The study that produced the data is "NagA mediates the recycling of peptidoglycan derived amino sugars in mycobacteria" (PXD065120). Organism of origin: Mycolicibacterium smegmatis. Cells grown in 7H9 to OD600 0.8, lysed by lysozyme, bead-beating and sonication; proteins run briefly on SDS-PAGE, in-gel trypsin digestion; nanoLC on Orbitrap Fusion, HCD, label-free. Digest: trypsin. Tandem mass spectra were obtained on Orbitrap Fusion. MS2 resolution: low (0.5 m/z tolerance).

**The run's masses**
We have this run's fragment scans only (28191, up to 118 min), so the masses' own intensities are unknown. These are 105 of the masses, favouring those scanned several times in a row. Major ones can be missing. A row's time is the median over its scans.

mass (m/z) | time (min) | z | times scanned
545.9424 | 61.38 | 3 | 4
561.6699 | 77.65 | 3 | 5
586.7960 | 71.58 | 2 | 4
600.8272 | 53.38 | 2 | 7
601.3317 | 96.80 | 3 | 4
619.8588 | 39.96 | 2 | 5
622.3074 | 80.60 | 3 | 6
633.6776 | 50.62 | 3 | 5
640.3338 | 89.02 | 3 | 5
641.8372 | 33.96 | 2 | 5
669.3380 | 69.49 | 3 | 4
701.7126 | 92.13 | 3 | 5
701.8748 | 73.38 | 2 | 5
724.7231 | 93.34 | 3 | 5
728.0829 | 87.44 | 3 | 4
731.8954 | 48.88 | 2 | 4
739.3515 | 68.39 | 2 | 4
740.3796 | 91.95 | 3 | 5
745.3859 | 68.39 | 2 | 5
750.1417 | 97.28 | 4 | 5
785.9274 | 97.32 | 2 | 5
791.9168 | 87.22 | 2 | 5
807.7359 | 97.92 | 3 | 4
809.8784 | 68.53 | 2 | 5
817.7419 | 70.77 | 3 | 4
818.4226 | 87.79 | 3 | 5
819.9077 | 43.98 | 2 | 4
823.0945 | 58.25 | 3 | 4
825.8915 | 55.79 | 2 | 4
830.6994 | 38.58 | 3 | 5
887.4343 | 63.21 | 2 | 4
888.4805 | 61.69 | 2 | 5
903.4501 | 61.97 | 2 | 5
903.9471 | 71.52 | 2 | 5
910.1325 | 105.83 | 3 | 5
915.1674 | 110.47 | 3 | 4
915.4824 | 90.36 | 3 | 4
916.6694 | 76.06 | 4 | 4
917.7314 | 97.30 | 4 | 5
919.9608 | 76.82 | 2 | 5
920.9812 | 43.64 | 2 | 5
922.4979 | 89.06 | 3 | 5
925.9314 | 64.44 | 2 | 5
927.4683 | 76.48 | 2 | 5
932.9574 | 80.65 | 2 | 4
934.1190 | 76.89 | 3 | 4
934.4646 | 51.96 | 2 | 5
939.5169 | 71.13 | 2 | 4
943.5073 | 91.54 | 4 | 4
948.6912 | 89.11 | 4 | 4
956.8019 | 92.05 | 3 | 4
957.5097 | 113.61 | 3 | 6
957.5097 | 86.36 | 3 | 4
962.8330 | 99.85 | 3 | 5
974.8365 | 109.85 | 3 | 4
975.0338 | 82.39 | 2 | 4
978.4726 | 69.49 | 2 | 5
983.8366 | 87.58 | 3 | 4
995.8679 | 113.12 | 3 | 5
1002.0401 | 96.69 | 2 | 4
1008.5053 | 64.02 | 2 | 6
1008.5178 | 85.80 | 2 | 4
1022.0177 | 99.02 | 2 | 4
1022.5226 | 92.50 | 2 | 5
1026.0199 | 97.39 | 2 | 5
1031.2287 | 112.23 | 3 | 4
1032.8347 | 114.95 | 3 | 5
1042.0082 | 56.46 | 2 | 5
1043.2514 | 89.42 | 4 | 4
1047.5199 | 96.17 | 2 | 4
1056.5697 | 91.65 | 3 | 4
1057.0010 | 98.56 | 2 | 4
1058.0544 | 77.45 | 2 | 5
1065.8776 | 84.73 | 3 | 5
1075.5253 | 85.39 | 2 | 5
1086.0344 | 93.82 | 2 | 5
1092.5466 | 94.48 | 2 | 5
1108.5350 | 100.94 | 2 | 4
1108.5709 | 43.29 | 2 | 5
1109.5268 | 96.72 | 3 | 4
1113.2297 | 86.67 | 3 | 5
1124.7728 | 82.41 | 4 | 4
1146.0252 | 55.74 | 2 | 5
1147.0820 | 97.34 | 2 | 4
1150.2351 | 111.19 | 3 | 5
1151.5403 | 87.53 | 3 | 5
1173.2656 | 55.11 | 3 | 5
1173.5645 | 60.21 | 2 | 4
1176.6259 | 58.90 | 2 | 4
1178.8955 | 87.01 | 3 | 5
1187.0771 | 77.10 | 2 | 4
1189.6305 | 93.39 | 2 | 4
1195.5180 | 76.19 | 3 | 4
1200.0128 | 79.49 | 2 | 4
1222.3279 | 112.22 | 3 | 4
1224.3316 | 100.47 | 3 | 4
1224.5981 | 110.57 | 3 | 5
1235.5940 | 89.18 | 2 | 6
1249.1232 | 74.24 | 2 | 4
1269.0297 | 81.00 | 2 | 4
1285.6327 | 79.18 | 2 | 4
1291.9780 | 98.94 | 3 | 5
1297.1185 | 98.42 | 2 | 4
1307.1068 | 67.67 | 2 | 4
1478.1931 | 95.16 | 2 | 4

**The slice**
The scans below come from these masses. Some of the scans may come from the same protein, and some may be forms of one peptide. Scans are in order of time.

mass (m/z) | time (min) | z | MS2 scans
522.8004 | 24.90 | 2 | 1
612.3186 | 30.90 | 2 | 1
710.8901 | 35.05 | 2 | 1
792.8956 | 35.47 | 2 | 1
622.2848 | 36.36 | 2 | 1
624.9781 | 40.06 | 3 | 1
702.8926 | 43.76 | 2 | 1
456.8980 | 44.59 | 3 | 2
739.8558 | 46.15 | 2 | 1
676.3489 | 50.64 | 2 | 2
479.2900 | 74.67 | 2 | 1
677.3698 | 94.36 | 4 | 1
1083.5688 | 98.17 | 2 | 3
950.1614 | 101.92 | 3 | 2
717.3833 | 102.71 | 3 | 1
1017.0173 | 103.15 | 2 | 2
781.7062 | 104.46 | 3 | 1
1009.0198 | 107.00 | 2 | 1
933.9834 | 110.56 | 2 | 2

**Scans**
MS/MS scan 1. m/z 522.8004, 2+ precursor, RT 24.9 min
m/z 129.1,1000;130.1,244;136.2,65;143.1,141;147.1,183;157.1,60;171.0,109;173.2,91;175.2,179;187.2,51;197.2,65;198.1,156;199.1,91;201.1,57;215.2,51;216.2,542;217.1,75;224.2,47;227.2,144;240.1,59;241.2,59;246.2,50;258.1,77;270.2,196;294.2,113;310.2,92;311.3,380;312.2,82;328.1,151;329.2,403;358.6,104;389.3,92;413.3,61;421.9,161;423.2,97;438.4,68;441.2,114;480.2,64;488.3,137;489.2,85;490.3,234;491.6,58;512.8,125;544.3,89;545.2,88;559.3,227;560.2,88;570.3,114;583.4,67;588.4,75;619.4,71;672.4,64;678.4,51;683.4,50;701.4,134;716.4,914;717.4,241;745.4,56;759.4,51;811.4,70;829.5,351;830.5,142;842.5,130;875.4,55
Marked peaks: 147.1 is y1 +K | 389.3 is y3 +LE | 490.3 is y4 +T | 619.4 is y5 +E | 310.2 is y5++ | 716.4 is y6 +P | 358.6 is y6++ | 829.5 is y7 +L | 216.2 is b2 +SK | 329.2 is b3 +L | 129.1 is y1-H2O | 258.1 is y2-H2O | 811.4 is y7-H2O | 198.1 is b2-H2O | 311.3 is b3-H2O | 717.4 is y6 M+1 | 830.5 is y7 M+1
Top candidate: SKLPETLEK
Reliability: confident, 99%
Source protein: Toxin (MSMEI_5484, I7GFK3)

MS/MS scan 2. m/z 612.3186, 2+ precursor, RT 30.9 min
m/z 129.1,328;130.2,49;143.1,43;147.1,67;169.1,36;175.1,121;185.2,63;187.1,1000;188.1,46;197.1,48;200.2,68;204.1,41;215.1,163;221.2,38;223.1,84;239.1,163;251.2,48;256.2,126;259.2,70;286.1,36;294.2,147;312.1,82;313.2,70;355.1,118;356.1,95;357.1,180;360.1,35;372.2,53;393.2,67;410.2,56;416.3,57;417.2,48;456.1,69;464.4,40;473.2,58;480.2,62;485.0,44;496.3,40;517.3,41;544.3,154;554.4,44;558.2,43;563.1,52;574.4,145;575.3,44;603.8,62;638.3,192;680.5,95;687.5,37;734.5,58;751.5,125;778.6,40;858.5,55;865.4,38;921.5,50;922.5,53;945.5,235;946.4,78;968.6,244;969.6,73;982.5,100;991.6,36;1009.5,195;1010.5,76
Marked peaks: 147.1 is y1 +K | 294.2 is y2 +M(+15.99) | 393.2 is y3 +V | 480.2 is y4 +S | 638.3 is y6 +GT | 751.5 is y7 +L | 865.4 is y8 +N | 922.5 is y9 +G | 1009.5 is y10 +S | 215.1 is b2 +TL | 473.2 is b5 +SGN | 129.1 is y1-H2O | 734.5 is y7-NH3 | 991.6 is y10-H2O | 197.1 is b2-H2O | 187.1 is a2 | 1010.5 is y10 M+1
Top candidate: TLSGNLGTSVM(+15.99)K
Reliability: confident, 99%
Source protein: Phosphogluconate dehydratase (edd, A0QP89)

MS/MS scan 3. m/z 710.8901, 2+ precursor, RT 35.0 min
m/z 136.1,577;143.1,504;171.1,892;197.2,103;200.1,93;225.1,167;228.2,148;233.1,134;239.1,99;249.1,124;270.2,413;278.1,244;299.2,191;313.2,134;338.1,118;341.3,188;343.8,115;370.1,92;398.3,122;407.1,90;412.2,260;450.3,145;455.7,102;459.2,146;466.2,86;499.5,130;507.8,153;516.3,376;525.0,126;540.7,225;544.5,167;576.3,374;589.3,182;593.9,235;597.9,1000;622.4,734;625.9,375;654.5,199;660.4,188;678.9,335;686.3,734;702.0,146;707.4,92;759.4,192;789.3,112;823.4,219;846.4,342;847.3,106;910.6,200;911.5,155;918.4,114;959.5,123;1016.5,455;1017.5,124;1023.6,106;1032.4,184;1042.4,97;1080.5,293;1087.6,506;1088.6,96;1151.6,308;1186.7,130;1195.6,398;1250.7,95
Marked peaks: 589.3 is y5 | 686.3 is y6 +P | 823.4 is y7 +H | 412.2 is y7++ | 910.6 is y8 +S | 455.7 is y8++ | 1023.6 is y9 +L | 1080.5 is y10 +G | 1151.6 is y11 +A | 576.3 is y11++ | 1250.7 is y12 +V | 625.9 is y12++ | 171.1 is b2 +AV | 341.3 is b4 +VA | 398.3 is b5 +G | 143.1 is a2 | 313.2 is a4 | 707.4 is a8 | 270.2 is b3 or y2-H2O | 702.0 is parent-H2O++
Top candidate: AVVAGLSHPM(+15.99)GPLR
Reliability: confident, 99%
Source protein: 3-hydroxybutyryl-CoA dehydrogenase FadB2 (fadB2, I7F734)

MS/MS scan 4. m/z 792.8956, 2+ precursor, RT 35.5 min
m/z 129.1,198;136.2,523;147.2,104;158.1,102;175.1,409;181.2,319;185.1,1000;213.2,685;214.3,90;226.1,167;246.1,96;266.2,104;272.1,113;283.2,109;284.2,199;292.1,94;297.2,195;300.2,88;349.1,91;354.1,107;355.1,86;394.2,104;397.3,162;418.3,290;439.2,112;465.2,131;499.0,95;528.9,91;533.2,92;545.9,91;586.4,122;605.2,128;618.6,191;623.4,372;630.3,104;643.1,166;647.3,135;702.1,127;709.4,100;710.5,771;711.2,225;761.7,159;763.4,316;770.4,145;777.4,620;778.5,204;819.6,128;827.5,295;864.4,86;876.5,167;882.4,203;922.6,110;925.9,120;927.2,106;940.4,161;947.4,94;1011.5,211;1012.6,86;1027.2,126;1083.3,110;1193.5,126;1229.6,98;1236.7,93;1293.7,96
Marked peaks: 147.2 is y1 +K | 284.2 is y2 +H | 397.3 is y3 +L | 623.4 is y5 +PE | 770.4 is y6 +M(+15.99) | 827.5 is y7 +G | 940.4 is y8 +L | 1011.5 is y9 +A | 1236.7 is y11 +PQ | 1293.7 is y12 +G | 292.1 is b2 +YQ | 349.1 is b3 +G | 129.1 is y1-H2O | 266.2 is y2-H2O | 418.3 is a4 | 1012.6 is y9 M+1
Top candidate: YQGPQALGM(+15.99)PELHK
Reliability: confident, 99%
Source protein: Phosphogluconate dehydratase (edd, A0QP89)

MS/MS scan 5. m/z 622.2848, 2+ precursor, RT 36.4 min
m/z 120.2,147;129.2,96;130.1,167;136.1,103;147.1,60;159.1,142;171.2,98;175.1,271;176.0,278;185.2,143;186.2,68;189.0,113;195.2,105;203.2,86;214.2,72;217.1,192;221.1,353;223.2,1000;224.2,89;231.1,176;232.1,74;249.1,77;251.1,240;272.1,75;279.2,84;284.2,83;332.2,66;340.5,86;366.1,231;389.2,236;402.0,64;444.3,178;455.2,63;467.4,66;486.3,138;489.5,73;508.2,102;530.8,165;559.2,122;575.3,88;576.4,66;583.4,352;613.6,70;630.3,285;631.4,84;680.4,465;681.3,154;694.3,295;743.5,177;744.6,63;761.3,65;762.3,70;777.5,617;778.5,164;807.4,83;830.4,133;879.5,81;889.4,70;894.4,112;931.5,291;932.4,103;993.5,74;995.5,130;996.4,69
Marked peaks: 175.1 is y1 +R | 508.2 is y4 +M(+15.99)AD | 694.3 is y6 +AD | 807.4 is y7 +L | 894.4 is y8 +S | 995.5 is y9 +T | 249.1 is b2 +FT | 272.1 is y2-H2O | 231.1 is b2-H2O | 332.2 is b3-H2O | 221.1 is a2 | 996.4 is y9 M+1
Top candidate: FTTSLADM(+15.99)ADR
Reliability: confident, 99%
Source protein: 3-hydroxybutyryl-CoA dehydrogenase FadB2 (fadB2, I7F734)

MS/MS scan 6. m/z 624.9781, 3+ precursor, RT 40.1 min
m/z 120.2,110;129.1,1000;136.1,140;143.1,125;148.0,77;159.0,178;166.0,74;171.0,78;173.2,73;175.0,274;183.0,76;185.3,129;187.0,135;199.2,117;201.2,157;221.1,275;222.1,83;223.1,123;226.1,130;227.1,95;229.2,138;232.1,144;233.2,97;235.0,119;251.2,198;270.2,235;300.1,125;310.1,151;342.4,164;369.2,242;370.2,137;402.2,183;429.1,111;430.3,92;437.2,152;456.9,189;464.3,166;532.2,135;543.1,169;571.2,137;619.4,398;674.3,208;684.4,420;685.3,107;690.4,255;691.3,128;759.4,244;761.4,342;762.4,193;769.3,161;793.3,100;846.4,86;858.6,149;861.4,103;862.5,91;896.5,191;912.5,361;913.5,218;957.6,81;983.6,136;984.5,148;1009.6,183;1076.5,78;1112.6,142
Marked peaks: 175.0 is y1 +R | 232.1 is y2 +G | 369.2 is y3 +H | 185.3 is y3++ | 532.2 is y4 +Y | 619.4 is y5 +S | 310.1 is y5++ | 690.4 is y6 +A | 761.4 is y7 +A | 1076.5 is y10 +DAE | 684.4 is b6 | 912.5 is b8 +LD | 456.9 is b8++ | 983.6 is b9 +A | 1112.6 is b10 +E | 136.1 is Y immonium | 685.3 is b6 M+1 | 691.3 is y6 M+1 | 762.4 is y7 M+1 | 913.5 is b8 M+1
Top candidate: VDREALLDAEAASYHGR
Reliability: confident, 99%
Source protein: Phosphogluconate dehydratase (edd, A0QP89)

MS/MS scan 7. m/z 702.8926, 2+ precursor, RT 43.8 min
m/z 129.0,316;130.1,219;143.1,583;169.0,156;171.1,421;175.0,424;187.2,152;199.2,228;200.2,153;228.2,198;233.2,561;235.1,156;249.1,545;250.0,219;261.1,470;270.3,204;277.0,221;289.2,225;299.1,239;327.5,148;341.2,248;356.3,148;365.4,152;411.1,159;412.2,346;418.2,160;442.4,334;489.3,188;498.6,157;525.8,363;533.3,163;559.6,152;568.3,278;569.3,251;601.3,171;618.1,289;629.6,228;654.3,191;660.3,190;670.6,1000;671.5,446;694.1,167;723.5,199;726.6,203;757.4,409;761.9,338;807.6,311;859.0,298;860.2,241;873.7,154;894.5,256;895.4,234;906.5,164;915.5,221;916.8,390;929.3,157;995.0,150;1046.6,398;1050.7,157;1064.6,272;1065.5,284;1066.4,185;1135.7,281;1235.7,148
Against scan 3, the neutral mass is about 15.99 Da lighter. The peaks in common include that scan's b2 and b4. Shifted by that mass: that scan's y6 to 670.6, y7 to 807.6, y8 to 894.5, y10 to 1064.6, y11 to 1135.7.
Marked peaks: 175.0 is y1 +R | 442.4 is y4 +GPL | 670.6 is y6 +PM | 807.6 is y7 +H | 894.5 is y8 +S | 1064.6 is y10 +GL | 1135.7 is y11 +A | 568.3 is y11++ | 618.1 is y12++ +V | 171.1 is b2 +AV | 270.3 is b3 +V | 341.2 is b4 +A | 143.1 is a2 | 559.6 is b12++ or y11-H2O++ | 694.1 is parent-H2O++ | 671.5 is y6 M+1
Top candidate: AVVAGLSHPMGPLR
Reliability: confident, 99%
Source protein: 3-hydroxybutyryl-CoA dehydrogenase FadB2 (fadB2, I7F734)

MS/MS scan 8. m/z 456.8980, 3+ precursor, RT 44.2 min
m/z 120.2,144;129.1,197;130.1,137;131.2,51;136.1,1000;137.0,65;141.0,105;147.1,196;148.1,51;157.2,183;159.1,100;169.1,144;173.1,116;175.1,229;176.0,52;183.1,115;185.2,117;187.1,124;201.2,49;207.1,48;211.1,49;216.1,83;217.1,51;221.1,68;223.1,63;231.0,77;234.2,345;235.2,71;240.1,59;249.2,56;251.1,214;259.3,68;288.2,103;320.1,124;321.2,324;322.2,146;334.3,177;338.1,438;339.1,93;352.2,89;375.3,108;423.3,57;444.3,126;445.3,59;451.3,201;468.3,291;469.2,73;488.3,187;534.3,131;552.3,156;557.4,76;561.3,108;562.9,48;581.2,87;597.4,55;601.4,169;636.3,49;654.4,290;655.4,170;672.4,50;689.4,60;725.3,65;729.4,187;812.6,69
Marked peaks: 147.1 is y1 +K | 234.2 is y2 +S | 321.2 is y3 +S | 468.3 is y4 +F | 597.4 is y5 +E | 654.4 is y6 +G | 201.2 is b2 +SL | 338.1 is b3 +H | 552.3 is b5 +LT | 129.1 is y1-H2O | 216.1 is y2-H2O | 636.3 is y6-H2O | 183.1 is b2-H2O | 320.1 is b3-H2O | 534.3 is b5-H2O | 173.1 is a2 | 423.3 is a4 | 451.3 is b4 or b8++ | 120.2 is F immonium | 136.1 is Y immonium | 469.2 is y4 M+1
Top candidate: SLHLTYGEFSSK
Reliability: confident, 99%
Source protein: Phosphoserine aminotransferase (serC, A0R429)

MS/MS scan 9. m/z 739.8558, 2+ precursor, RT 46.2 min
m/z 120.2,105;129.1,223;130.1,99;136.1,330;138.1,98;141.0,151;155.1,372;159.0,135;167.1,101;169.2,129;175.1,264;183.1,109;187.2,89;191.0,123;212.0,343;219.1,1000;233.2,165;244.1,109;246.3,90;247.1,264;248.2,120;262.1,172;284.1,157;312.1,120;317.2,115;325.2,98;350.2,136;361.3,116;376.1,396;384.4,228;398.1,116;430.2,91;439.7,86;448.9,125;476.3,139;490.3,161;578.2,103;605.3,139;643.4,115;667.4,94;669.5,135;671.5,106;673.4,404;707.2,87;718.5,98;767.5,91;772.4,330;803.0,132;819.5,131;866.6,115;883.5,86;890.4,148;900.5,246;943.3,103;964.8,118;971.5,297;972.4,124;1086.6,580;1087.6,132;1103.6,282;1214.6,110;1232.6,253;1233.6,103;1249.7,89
Marked peaks: 262.1 is y2 +DK | 361.3 is y3 +V | 476.3 is y4 +D | 605.3 is y5 +E | 718.5 is y6 +I | 819.5 is y7 +T | 890.4 is y8 +A | 1103.6 is y11 +GGV | 1232.6 is y12 +E | 247.1 is b2 +M(+15.99)V | 376.1 is b3 +E | 490.3 is b5 +GG | 129.1 is y1-H2O | 244.1 is y2-H2O | 971.5 is y9-H2O | 1086.6 is y11-NH3 | 1214.6 is y12-H2O | 219.1 is a2 | 972.4 is y9-H2O M+1 | 1087.6 is y11-NH3 M+1 | 1233.6 is y12 M+1
Top candidate: M(+15.99)VEGGVATIEDVDK
Reliability: confident, 99%
Source protein: 3-hydroxybutyryl-CoA dehydrogenase FadB2 (fadB2, I7F734)

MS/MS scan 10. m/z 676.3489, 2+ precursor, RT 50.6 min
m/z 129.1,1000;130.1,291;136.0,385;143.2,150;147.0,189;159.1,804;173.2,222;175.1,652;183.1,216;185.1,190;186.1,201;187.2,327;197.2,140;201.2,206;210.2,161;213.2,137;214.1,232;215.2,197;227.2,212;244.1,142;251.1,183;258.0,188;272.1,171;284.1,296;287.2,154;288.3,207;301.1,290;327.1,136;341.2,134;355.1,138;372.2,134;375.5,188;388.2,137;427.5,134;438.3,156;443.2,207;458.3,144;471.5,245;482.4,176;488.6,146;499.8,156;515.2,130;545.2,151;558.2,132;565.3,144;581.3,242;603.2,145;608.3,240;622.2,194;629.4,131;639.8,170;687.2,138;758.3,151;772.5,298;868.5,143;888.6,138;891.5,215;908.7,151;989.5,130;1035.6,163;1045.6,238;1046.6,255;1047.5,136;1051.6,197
Marked peaks: 581.3 is y6 | 1051.6 is y10 | 301.1 is b2 +WN | 372.2 is b3 +A | 284.1 is b2-NH3 | 355.1 is b3-NH3 | 891.5 is b7-NH3 | 443.2 is a4 | 136.0 is Y immonium
Top candidate: WNAVYHHIAAGL
Reliability: probable, 90%
Source protein: L-arabinose isomerase (araA, A0QT53)

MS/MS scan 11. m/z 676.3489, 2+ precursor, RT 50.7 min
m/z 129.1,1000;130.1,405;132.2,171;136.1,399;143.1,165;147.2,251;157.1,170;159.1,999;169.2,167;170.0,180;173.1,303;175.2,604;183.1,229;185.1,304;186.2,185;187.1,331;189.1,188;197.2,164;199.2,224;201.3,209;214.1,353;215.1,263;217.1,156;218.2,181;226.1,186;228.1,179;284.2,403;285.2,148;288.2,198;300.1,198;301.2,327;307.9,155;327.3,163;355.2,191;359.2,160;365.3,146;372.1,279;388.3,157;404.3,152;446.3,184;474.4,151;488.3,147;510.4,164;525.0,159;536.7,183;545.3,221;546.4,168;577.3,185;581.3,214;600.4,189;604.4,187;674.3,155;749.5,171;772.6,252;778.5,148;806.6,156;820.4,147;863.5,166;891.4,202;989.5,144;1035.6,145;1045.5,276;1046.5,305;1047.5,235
Same precursor as scan 10 and at about the same time. Recurring here: that scan's b2, b3 and y6.
Marked peaks: 132.2 is y1 +L | 189.1 is y2 +G | 581.3 is y6 | 301.2 is b2 +WN | 372.1 is b3 +A | 284.2 is b2-NH3 | 355.2 is b3-NH3 | 891.4 is b7-NH3 | 136.1 is Y immonium
Top candidate: WNAVYHHIAAGL
Reliability: confident, 98%
Source protein: L-arabinose isomerase (araA, A0QT53)

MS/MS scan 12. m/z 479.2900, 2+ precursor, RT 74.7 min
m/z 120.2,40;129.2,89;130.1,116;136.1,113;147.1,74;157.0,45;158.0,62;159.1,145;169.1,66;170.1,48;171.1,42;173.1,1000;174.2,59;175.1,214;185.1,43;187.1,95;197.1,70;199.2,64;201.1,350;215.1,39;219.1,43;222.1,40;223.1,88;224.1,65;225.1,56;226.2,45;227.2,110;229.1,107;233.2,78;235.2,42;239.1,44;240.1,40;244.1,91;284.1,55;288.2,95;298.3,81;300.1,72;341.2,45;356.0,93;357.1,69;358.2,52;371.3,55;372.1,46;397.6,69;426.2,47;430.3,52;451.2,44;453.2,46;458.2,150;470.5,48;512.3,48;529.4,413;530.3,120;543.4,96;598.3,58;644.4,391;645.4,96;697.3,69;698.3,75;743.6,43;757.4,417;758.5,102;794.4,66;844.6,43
Marked peaks: 175.1 is y1 +R | 288.2 is y2 +L | 458.2 is y4 +GL | 529.4 is y5 +A | 644.4 is y6 +D | 757.4 is y7 +L | 201.1 is b2 +SL | 158.0 is y1-NH3 | 512.3 is y5-NH3 | 173.1 is a2 | 530.3 is y5 M+1 | 645.4 is y6 M+1 | 758.5 is y7 M+1
Top candidate: SLLDAGLLR
Reliability: confident, 99%
Source protein: Phosphogluconate dehydratase (edd, A0QP89)

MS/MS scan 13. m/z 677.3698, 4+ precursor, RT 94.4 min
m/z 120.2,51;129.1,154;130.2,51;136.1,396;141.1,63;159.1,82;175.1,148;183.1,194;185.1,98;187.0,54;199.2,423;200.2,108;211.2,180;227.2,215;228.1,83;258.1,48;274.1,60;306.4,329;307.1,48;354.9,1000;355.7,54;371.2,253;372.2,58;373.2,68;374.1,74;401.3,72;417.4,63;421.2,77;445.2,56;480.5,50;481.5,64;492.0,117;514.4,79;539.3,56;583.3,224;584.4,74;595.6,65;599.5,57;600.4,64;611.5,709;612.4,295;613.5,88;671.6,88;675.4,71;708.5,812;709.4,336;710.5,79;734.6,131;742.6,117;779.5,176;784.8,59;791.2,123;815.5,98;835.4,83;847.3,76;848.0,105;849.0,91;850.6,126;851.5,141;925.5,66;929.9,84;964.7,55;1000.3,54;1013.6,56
Marked peaks: 175.1 is y1 +R | 401.3 is y3 +LL | 514.4 is y4 +L | 611.5 is y5 +P | 306.4 is y5++ | 708.5 is y6 +P | 354.9 is y6++ | 779.5 is y7 +A | 850.6 is y8 +A | 1013.6 is y9 +Y | 227.2 is b2 +LI | 835.4 is b7 | 742.6 is b12++ | 791.2 is b13++ +P | 964.7 is b16++ +LYA | 199.2 is a2 | 120.2 is F immonium | 136.1 is Y immonium | 709.4 is y6 M+1
Top candidate: LIADKM(+15.99)FDEFKEPLYAAPPLLLR
Reliability: confident, 99%
Source protein: 3-hydroxybutyryl-CoA dehydrogenase FadB2 (fadB2, I7F734)

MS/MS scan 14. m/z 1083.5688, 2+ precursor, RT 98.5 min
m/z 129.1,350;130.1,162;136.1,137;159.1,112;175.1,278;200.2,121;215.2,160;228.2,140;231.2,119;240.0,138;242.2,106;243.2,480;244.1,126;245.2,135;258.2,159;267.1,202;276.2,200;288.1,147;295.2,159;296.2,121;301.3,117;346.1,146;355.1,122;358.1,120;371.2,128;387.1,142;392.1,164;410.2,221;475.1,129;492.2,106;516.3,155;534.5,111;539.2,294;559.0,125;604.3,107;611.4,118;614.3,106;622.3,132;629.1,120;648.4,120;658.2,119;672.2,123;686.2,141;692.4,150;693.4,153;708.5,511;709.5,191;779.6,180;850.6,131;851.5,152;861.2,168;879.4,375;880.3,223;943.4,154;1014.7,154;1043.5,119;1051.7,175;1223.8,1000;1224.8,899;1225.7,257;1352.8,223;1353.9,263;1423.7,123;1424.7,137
Against scan 13, the neutral mass is about 540.33 Da lighter. The peaks in common include that scan's y1, y5, y6, y7 and y8. Shifted by that mass: scan 13's b7 to 295.2 (b2 here).
Marked peaks: 175.1 is y1 +R | 288.1 is y2 +L | 611.4 is y5 +PLL | 708.5 is y6 +P | 779.6 is y7 +A | 850.6 is y8 +A | 1223.8 is y11 +PLY | 1352.8 is y12 +E | 879.4 is y15++ +EFK | 295.2 is b2 +M(+15.99)F | 410.2 is b3 +D | 539.2 is b4 +E | 686.2 is b5 +F | 943.4 is b7 +KE | 392.1 is b3-H2O | 267.1 is a2 | 658.2 is a5 | 136.1 is Y immonium | 709.5 is y6 M+1 | 1224.8 is y11 M+1
Top candidate: M(+15.99)FDEFKEPLYAAPPLLLR
Reliability: confident, 99%
Source protein: 3-hydroxybutyryl-CoA dehydrogenase FadB2 (fadB2, I7F734)

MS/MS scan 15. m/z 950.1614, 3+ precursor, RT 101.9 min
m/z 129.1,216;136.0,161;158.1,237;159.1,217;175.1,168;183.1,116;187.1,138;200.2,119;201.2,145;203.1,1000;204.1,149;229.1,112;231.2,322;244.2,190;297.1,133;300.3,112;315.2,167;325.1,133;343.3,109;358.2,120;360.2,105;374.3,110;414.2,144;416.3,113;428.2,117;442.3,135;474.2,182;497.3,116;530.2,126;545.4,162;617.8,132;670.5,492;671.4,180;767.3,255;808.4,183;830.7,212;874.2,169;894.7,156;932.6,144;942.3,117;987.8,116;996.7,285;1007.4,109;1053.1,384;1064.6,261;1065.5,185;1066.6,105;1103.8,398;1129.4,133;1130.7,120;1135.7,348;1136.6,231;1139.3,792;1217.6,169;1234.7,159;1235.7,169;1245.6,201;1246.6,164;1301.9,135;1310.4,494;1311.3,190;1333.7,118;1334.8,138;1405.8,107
Relative to scan 7, the neutral mass is about 1443.69 Da heavier. Shared peaks include that scan's y1, y4, y6, y10 and y11.
Marked peaks: 175.1 is y1 +R | 442.3 is y4 +GPL | 670.5 is y6 +PM | 1064.6 is y10 | 1135.7 is y11 +A | 1234.7 is y12 +V | 1333.7 is y13 +V | 874.2 is y17++ | 1245.6 is y25++ | 830.7 is y25+++ | 231.2 is b2 +MV | 360.2 is b3 +E | 474.2 is b5 +GG | 158.1 is y1-NH3 | 203.1 is a2 | 671.4 is y6 M+1 | 1065.5 is y10 M+1 | 1136.6 is y11 M+1
Top candidate: MVEGGVATIEDVDKAVVAGLSHPMGPLR
Reliability: confident, 99%
Source protein: 3-hydroxybutyryl-CoA dehydrogenase FadB2 (fadB2, I7F734)

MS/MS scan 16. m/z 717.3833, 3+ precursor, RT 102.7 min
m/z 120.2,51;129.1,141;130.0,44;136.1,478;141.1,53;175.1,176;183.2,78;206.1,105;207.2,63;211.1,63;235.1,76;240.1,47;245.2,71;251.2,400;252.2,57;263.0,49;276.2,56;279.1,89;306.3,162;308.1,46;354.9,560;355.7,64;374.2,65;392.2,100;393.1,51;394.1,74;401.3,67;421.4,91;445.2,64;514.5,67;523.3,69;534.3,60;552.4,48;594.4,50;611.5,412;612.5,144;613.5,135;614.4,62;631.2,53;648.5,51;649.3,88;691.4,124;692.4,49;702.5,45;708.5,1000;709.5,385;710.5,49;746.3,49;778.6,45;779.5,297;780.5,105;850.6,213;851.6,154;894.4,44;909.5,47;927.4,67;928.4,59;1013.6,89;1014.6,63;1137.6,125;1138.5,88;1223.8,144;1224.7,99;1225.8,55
Against scan 14, the neutral mass is about 15.99 Da lighter. Recurring here: that scan's y1, y5, y6, y7, y8 and y11. Shifted by that mass: scan 14's b2 to 279.1, b3 to 394.1, b4 to 523.3, b7 to 927.4.
Marked peaks: 175.1 is y1 +R | 401.3 is y3 +LL | 514.5 is y4 +L | 611.5 is y5 +P | 306.3 is y5++ | 708.5 is y6 +P | 354.9 is y6++ | 779.5 is y7 +A | 850.6 is y8 +A | 1013.6 is y9 +Y | 1223.8 is y11 +PL | 279.1 is b2 +MF | 394.1 is b3 +D | 523.3 is b4 +E | 927.4 is b7 +FKE | 1137.6 is b9 +PL | 691.4 is y6-NH3 | 251.2 is a2 | 120.2 is F immonium | 136.1 is Y immonium | 692.4 is y6-NH3 M+1 | 709.5 is y6 M+1 | 780.5 is y7 M+1 | 1014.6 is y9 M+1 | 1138.5 is b9 M+1 | 1224.7 is y11 M+1
Top candidate: MFDEFKEPLYAAPPLLLR
Reliability: confident, 99%
Source protein: 3-hydroxybutyryl-CoA dehydrogenase FadB2 (fadB2, I7F734)

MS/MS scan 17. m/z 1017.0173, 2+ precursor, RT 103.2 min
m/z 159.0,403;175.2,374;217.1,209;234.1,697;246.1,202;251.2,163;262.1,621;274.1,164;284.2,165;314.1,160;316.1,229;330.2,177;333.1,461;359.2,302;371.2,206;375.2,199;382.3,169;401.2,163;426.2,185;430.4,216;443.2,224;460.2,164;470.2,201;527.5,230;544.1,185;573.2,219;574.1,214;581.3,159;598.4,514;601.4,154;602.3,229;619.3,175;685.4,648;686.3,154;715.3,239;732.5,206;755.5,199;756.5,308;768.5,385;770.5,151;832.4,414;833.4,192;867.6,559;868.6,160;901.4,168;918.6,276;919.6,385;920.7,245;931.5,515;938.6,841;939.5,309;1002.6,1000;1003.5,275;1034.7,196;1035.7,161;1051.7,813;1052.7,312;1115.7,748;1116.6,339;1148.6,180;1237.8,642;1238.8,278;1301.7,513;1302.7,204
Marked peaks: 175.2 is y1 +R | 246.1 is y2 +A | 359.2 is y3 +L | 430.4 is y4 +A | 598.4 is y6 +PA | 685.4 is y7 +S | 832.4 is y8 +M(+15.99) | 931.5 is y9 +V | 1002.6 is y10 +A | 1115.7 is y11 +L | 1301.7 is y12 +W | 262.1 is b2 +NF | 333.1 is b3 +A | 619.3 is b7 | 581.3 is y6-NH3 | 316.1 is b3-NH3 | 602.3 is b7-NH3 | 715.3 is b8-NH3 | 901.4 is b9-NH3 | 234.1 is a2 | 159.0 is W immonium | 686.3 is y7 M+1 | 833.4 is y8 M+1 | 1003.5 is y10 M+1 | 1116.6 is y11 M+1 | 1302.7 is y12 M+1
Top candidate: NFAGDGGLWLAVM(+15.99)SPAALAR
Reliability: confident, 99%
Source protein: Phosphoserine aminotransferase (serC, A0R429)

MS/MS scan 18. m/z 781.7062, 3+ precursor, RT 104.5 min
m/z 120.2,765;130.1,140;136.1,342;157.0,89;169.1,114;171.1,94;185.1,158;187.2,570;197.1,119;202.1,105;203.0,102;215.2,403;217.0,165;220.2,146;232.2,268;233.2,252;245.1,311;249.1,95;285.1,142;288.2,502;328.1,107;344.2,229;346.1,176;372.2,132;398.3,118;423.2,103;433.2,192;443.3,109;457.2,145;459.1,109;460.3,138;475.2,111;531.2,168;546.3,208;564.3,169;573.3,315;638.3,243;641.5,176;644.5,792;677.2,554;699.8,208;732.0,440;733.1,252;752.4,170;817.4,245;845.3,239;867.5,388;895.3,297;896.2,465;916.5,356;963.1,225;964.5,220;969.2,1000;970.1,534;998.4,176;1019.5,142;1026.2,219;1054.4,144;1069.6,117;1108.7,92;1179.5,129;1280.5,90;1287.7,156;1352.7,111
Marked peaks: 288.2 is y2 +LR | 202.1 is y3++ +D | 460.3 is y4 +G | 573.3 is y5 +L | 817.4 is y7 +ED | 964.5 is y8 +F | 1179.5 is y10 +TN | 1280.5 is y11 +T | 285.1 is b2 +HF | 398.3 is b3 +L | 845.3 is b8 | 423.2 is b8++ | 916.5 is b9 +A | 157.0 is y1-H2O | 1019.5 is b19-H2O++ | 120.2 is F immonium
Top candidate: HFLADGFGAFTTNFEDLGDLR
Reliability: confident, 99%
Source protein: L-arabinose isomerase (araA, A0QT53)

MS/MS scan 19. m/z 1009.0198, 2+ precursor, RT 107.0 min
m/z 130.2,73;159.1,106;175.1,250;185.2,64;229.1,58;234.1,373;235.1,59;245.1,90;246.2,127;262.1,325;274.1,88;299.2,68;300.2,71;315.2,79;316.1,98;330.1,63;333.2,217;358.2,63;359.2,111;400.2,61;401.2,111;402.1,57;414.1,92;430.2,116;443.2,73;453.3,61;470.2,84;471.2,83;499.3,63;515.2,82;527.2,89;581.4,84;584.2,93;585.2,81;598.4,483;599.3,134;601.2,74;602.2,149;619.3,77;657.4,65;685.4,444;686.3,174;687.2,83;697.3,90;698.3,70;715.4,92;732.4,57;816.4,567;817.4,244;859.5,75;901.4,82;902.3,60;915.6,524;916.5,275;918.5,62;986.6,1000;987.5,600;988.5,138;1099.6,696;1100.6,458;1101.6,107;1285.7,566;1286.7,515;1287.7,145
Relative to scan 17, the neutral mass is about 15.99 Da lighter. The peaks in common include that scan's b3, b7, y1, y2, y3, y4, y6 and y7. Moved by the same mass: that scan's y8 to 816.4, y9 to 915.6, y10 to 986.6, y11 to 1099.6, y12 to 1285.7.
Marked peaks: 175.1 is y1 +R | 246.2 is y2 +A | 359.2 is y3 +L | 430.2 is y4 +A | 598.4 is y6 +PA | 685.4 is y7 +S | 816.4 is y8 +M | 915.6 is y9 +V | 986.6 is y10 +A | 1099.6 is y11 +L | 1285.7 is y12 +W | 262.1 is b2 +NF | 333.2 is b3 +A | 619.3 is b7 | 732.4 is b8 +L | 918.5 is b9 +W | 229.1 is y2-NH3 | 581.4 is y6-NH3 | 245.1 is b2-NH3 | 315.2 is b3-H2O | 316.1 is b3-NH3 | 601.2 is b7-H2O | 602.2 is b7-NH3 | 715.4 is b8-NH3 | 901.4 is b9-NH3 | 234.1 is a2 | 159.1 is W immonium | 599.3 is y6 M+1 | 686.3 is y7 M+1 | 817.4 is y8 M+1 | 902.3 is b9-NH3 M+1 | 916.5 is y9 M+1 | 987.5 is y10 M+1 | 1100.6 is y11 M+1 | 1286.7 is y12 M+1
Top candidate: NFAGDGGLWLAVMSPAALAR
Reliability: confident, 99%
Source protein: Phosphoserine aminotransferase (serC, A0R429)

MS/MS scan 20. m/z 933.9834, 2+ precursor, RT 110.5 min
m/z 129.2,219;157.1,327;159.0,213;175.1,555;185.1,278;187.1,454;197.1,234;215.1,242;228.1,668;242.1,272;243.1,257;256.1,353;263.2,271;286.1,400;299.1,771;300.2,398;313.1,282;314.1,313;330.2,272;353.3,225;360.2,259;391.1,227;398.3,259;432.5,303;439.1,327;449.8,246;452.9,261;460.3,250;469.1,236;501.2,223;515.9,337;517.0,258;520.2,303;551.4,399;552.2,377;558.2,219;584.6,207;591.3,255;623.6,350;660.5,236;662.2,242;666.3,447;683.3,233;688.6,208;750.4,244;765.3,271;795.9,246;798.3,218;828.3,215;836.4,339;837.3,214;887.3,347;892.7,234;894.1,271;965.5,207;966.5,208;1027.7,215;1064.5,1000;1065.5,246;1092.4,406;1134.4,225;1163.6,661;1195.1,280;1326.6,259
Marked peaks: 175.1 is y1 +R | 551.4 is y4 +QFT | 666.3 is y5 +D | 765.3 is y6 +V | 836.4 is y7 +A | 965.5 is y8 +E | 1064.5 is y9 +V | 1163.6 is y10 +V | 1326.6 is y11 +Y | 157.1 is b2 +GV | 228.1 is b3 +A | 299.1 is b4 +A | 129.2 is a2 | 837.3 is y7 M+1 | 1065.5 is y9 M+1
Top candidate: GVAAIEYVVEAVDQFTR
Reliability: confident, 99%
Source protein: Glycosyl transferase (MSMEG_1608, A0QSU9)

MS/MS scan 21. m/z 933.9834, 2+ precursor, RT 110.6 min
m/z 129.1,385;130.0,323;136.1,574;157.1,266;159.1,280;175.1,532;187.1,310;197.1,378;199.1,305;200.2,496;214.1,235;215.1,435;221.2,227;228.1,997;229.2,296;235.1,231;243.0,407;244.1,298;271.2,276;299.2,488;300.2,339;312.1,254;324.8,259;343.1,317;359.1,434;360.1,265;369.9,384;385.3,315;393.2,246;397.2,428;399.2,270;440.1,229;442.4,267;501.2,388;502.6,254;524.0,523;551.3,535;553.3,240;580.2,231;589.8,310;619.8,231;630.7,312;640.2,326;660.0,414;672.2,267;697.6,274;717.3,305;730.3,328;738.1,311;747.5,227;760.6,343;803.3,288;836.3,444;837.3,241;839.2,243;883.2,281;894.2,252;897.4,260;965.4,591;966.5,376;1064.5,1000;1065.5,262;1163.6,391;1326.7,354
Same precursor as scan 20 and at about the same time. The peaks in common include that scan's b4, y1, y4, y7, y8, y9, y10 and y11.
Marked peaks: 175.1 is y1 +R | 551.3 is y4 +QFT | 836.3 is y7 +AVD | 965.4 is y8 +E | 1064.5 is y9 +V | 1163.6 is y10 +V | 1326.7 is y11 +Y | 157.1 is b2 +GV | 228.1 is b3 +A | 299.2 is b4 +A | 803.3 is b8 | 129.1 is a2 | 200.2 is a3 | 271.2 is a4 | 136.1 is Y immonium | 837.3 is y7 M+1 | 966.5 is y8 M+1 | 1065.5 is y9 M+1
Top candidate: GVAAIEYVVEAVDQFTR
Reliability: confident, 99%
Source protein: Glycosyl transferase (MSMEG_1608, A0QSU9)

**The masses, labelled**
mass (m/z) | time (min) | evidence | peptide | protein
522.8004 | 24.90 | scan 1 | SKLPETLEK | Toxin (I7GFK3)
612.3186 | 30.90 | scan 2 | TLSGNLGTSVM(+15.99)K | edd
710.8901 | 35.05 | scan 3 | AVVAGLSHPM(+15.99)GPLR | fadB2
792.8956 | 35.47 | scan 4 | YQGPQALGM(+15.99)PELHK | edd
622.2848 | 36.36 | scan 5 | FTTSLADM(+15.99)ADR | fadB2
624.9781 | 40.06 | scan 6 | VDREALLDAEAASYHGR | edd
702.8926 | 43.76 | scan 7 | AVVAGLSHPMGPLR | fadB2
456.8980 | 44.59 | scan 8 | SLHLTYGEFSSK | serC
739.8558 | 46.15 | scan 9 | M(+15.99)VEGGVATIEDVDK | fadB2
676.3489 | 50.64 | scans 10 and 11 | WNAVYHHIAAGL | araA
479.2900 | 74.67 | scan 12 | SLLDAGLLR | edd
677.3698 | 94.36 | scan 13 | LIADKM(+15.99)FDEFKEPLYAAPPLLLR | fadB2
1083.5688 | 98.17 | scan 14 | M(+15.99)FDEFKEPLYAAPPLLLR | fadB2
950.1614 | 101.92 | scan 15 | MVEGGVATIEDVDKAVVAGLSHPMGPLR | fadB2
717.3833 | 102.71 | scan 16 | MFDEFKEPLYAAPPLLLR | fadB2
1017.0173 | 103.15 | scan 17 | NFAGDGGLWLAVM(+15.99)SPAALAR | serC
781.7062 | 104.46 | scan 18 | HFLADGFGAFTTNFEDLGDLR | araA
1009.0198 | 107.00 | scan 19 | NFAGDGGLWLAVMSPAALAR | serC
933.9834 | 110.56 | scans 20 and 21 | GVAAIEYVVEAVDQFTR | Glycosyl transferase (A0QSU9)

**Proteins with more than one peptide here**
- Scans 2, 4, 6 and 12: 4 peptides of Phosphogluconate dehydratase (edd, A0QP89). These scans cover residues 205-221, 362-370, 425-436 and 479-492 of its 609 residues.
- Scans 3, 5, 7, 9, 13, 14, 15 and 16: 6 peptides of 3-hydroxybutyryl-CoA dehydrogenase FadB2 (fadB2, I7F734). These scans cover residues 75-85, 207-234 and 246-268 of its 286 residues.
- Scans 8, 17 and 19: 2 peptides of Phosphoserine aminotransferase (serC, A0R429). These scans cover residues 94-105 and 195-214 of its 370 residues.
- Scans 10, 11 and 18: 2 peptides of L-arabinose isomerase (araA, A0QT53). These scans cover residues 266-286 and 490-501 of its 501 residues.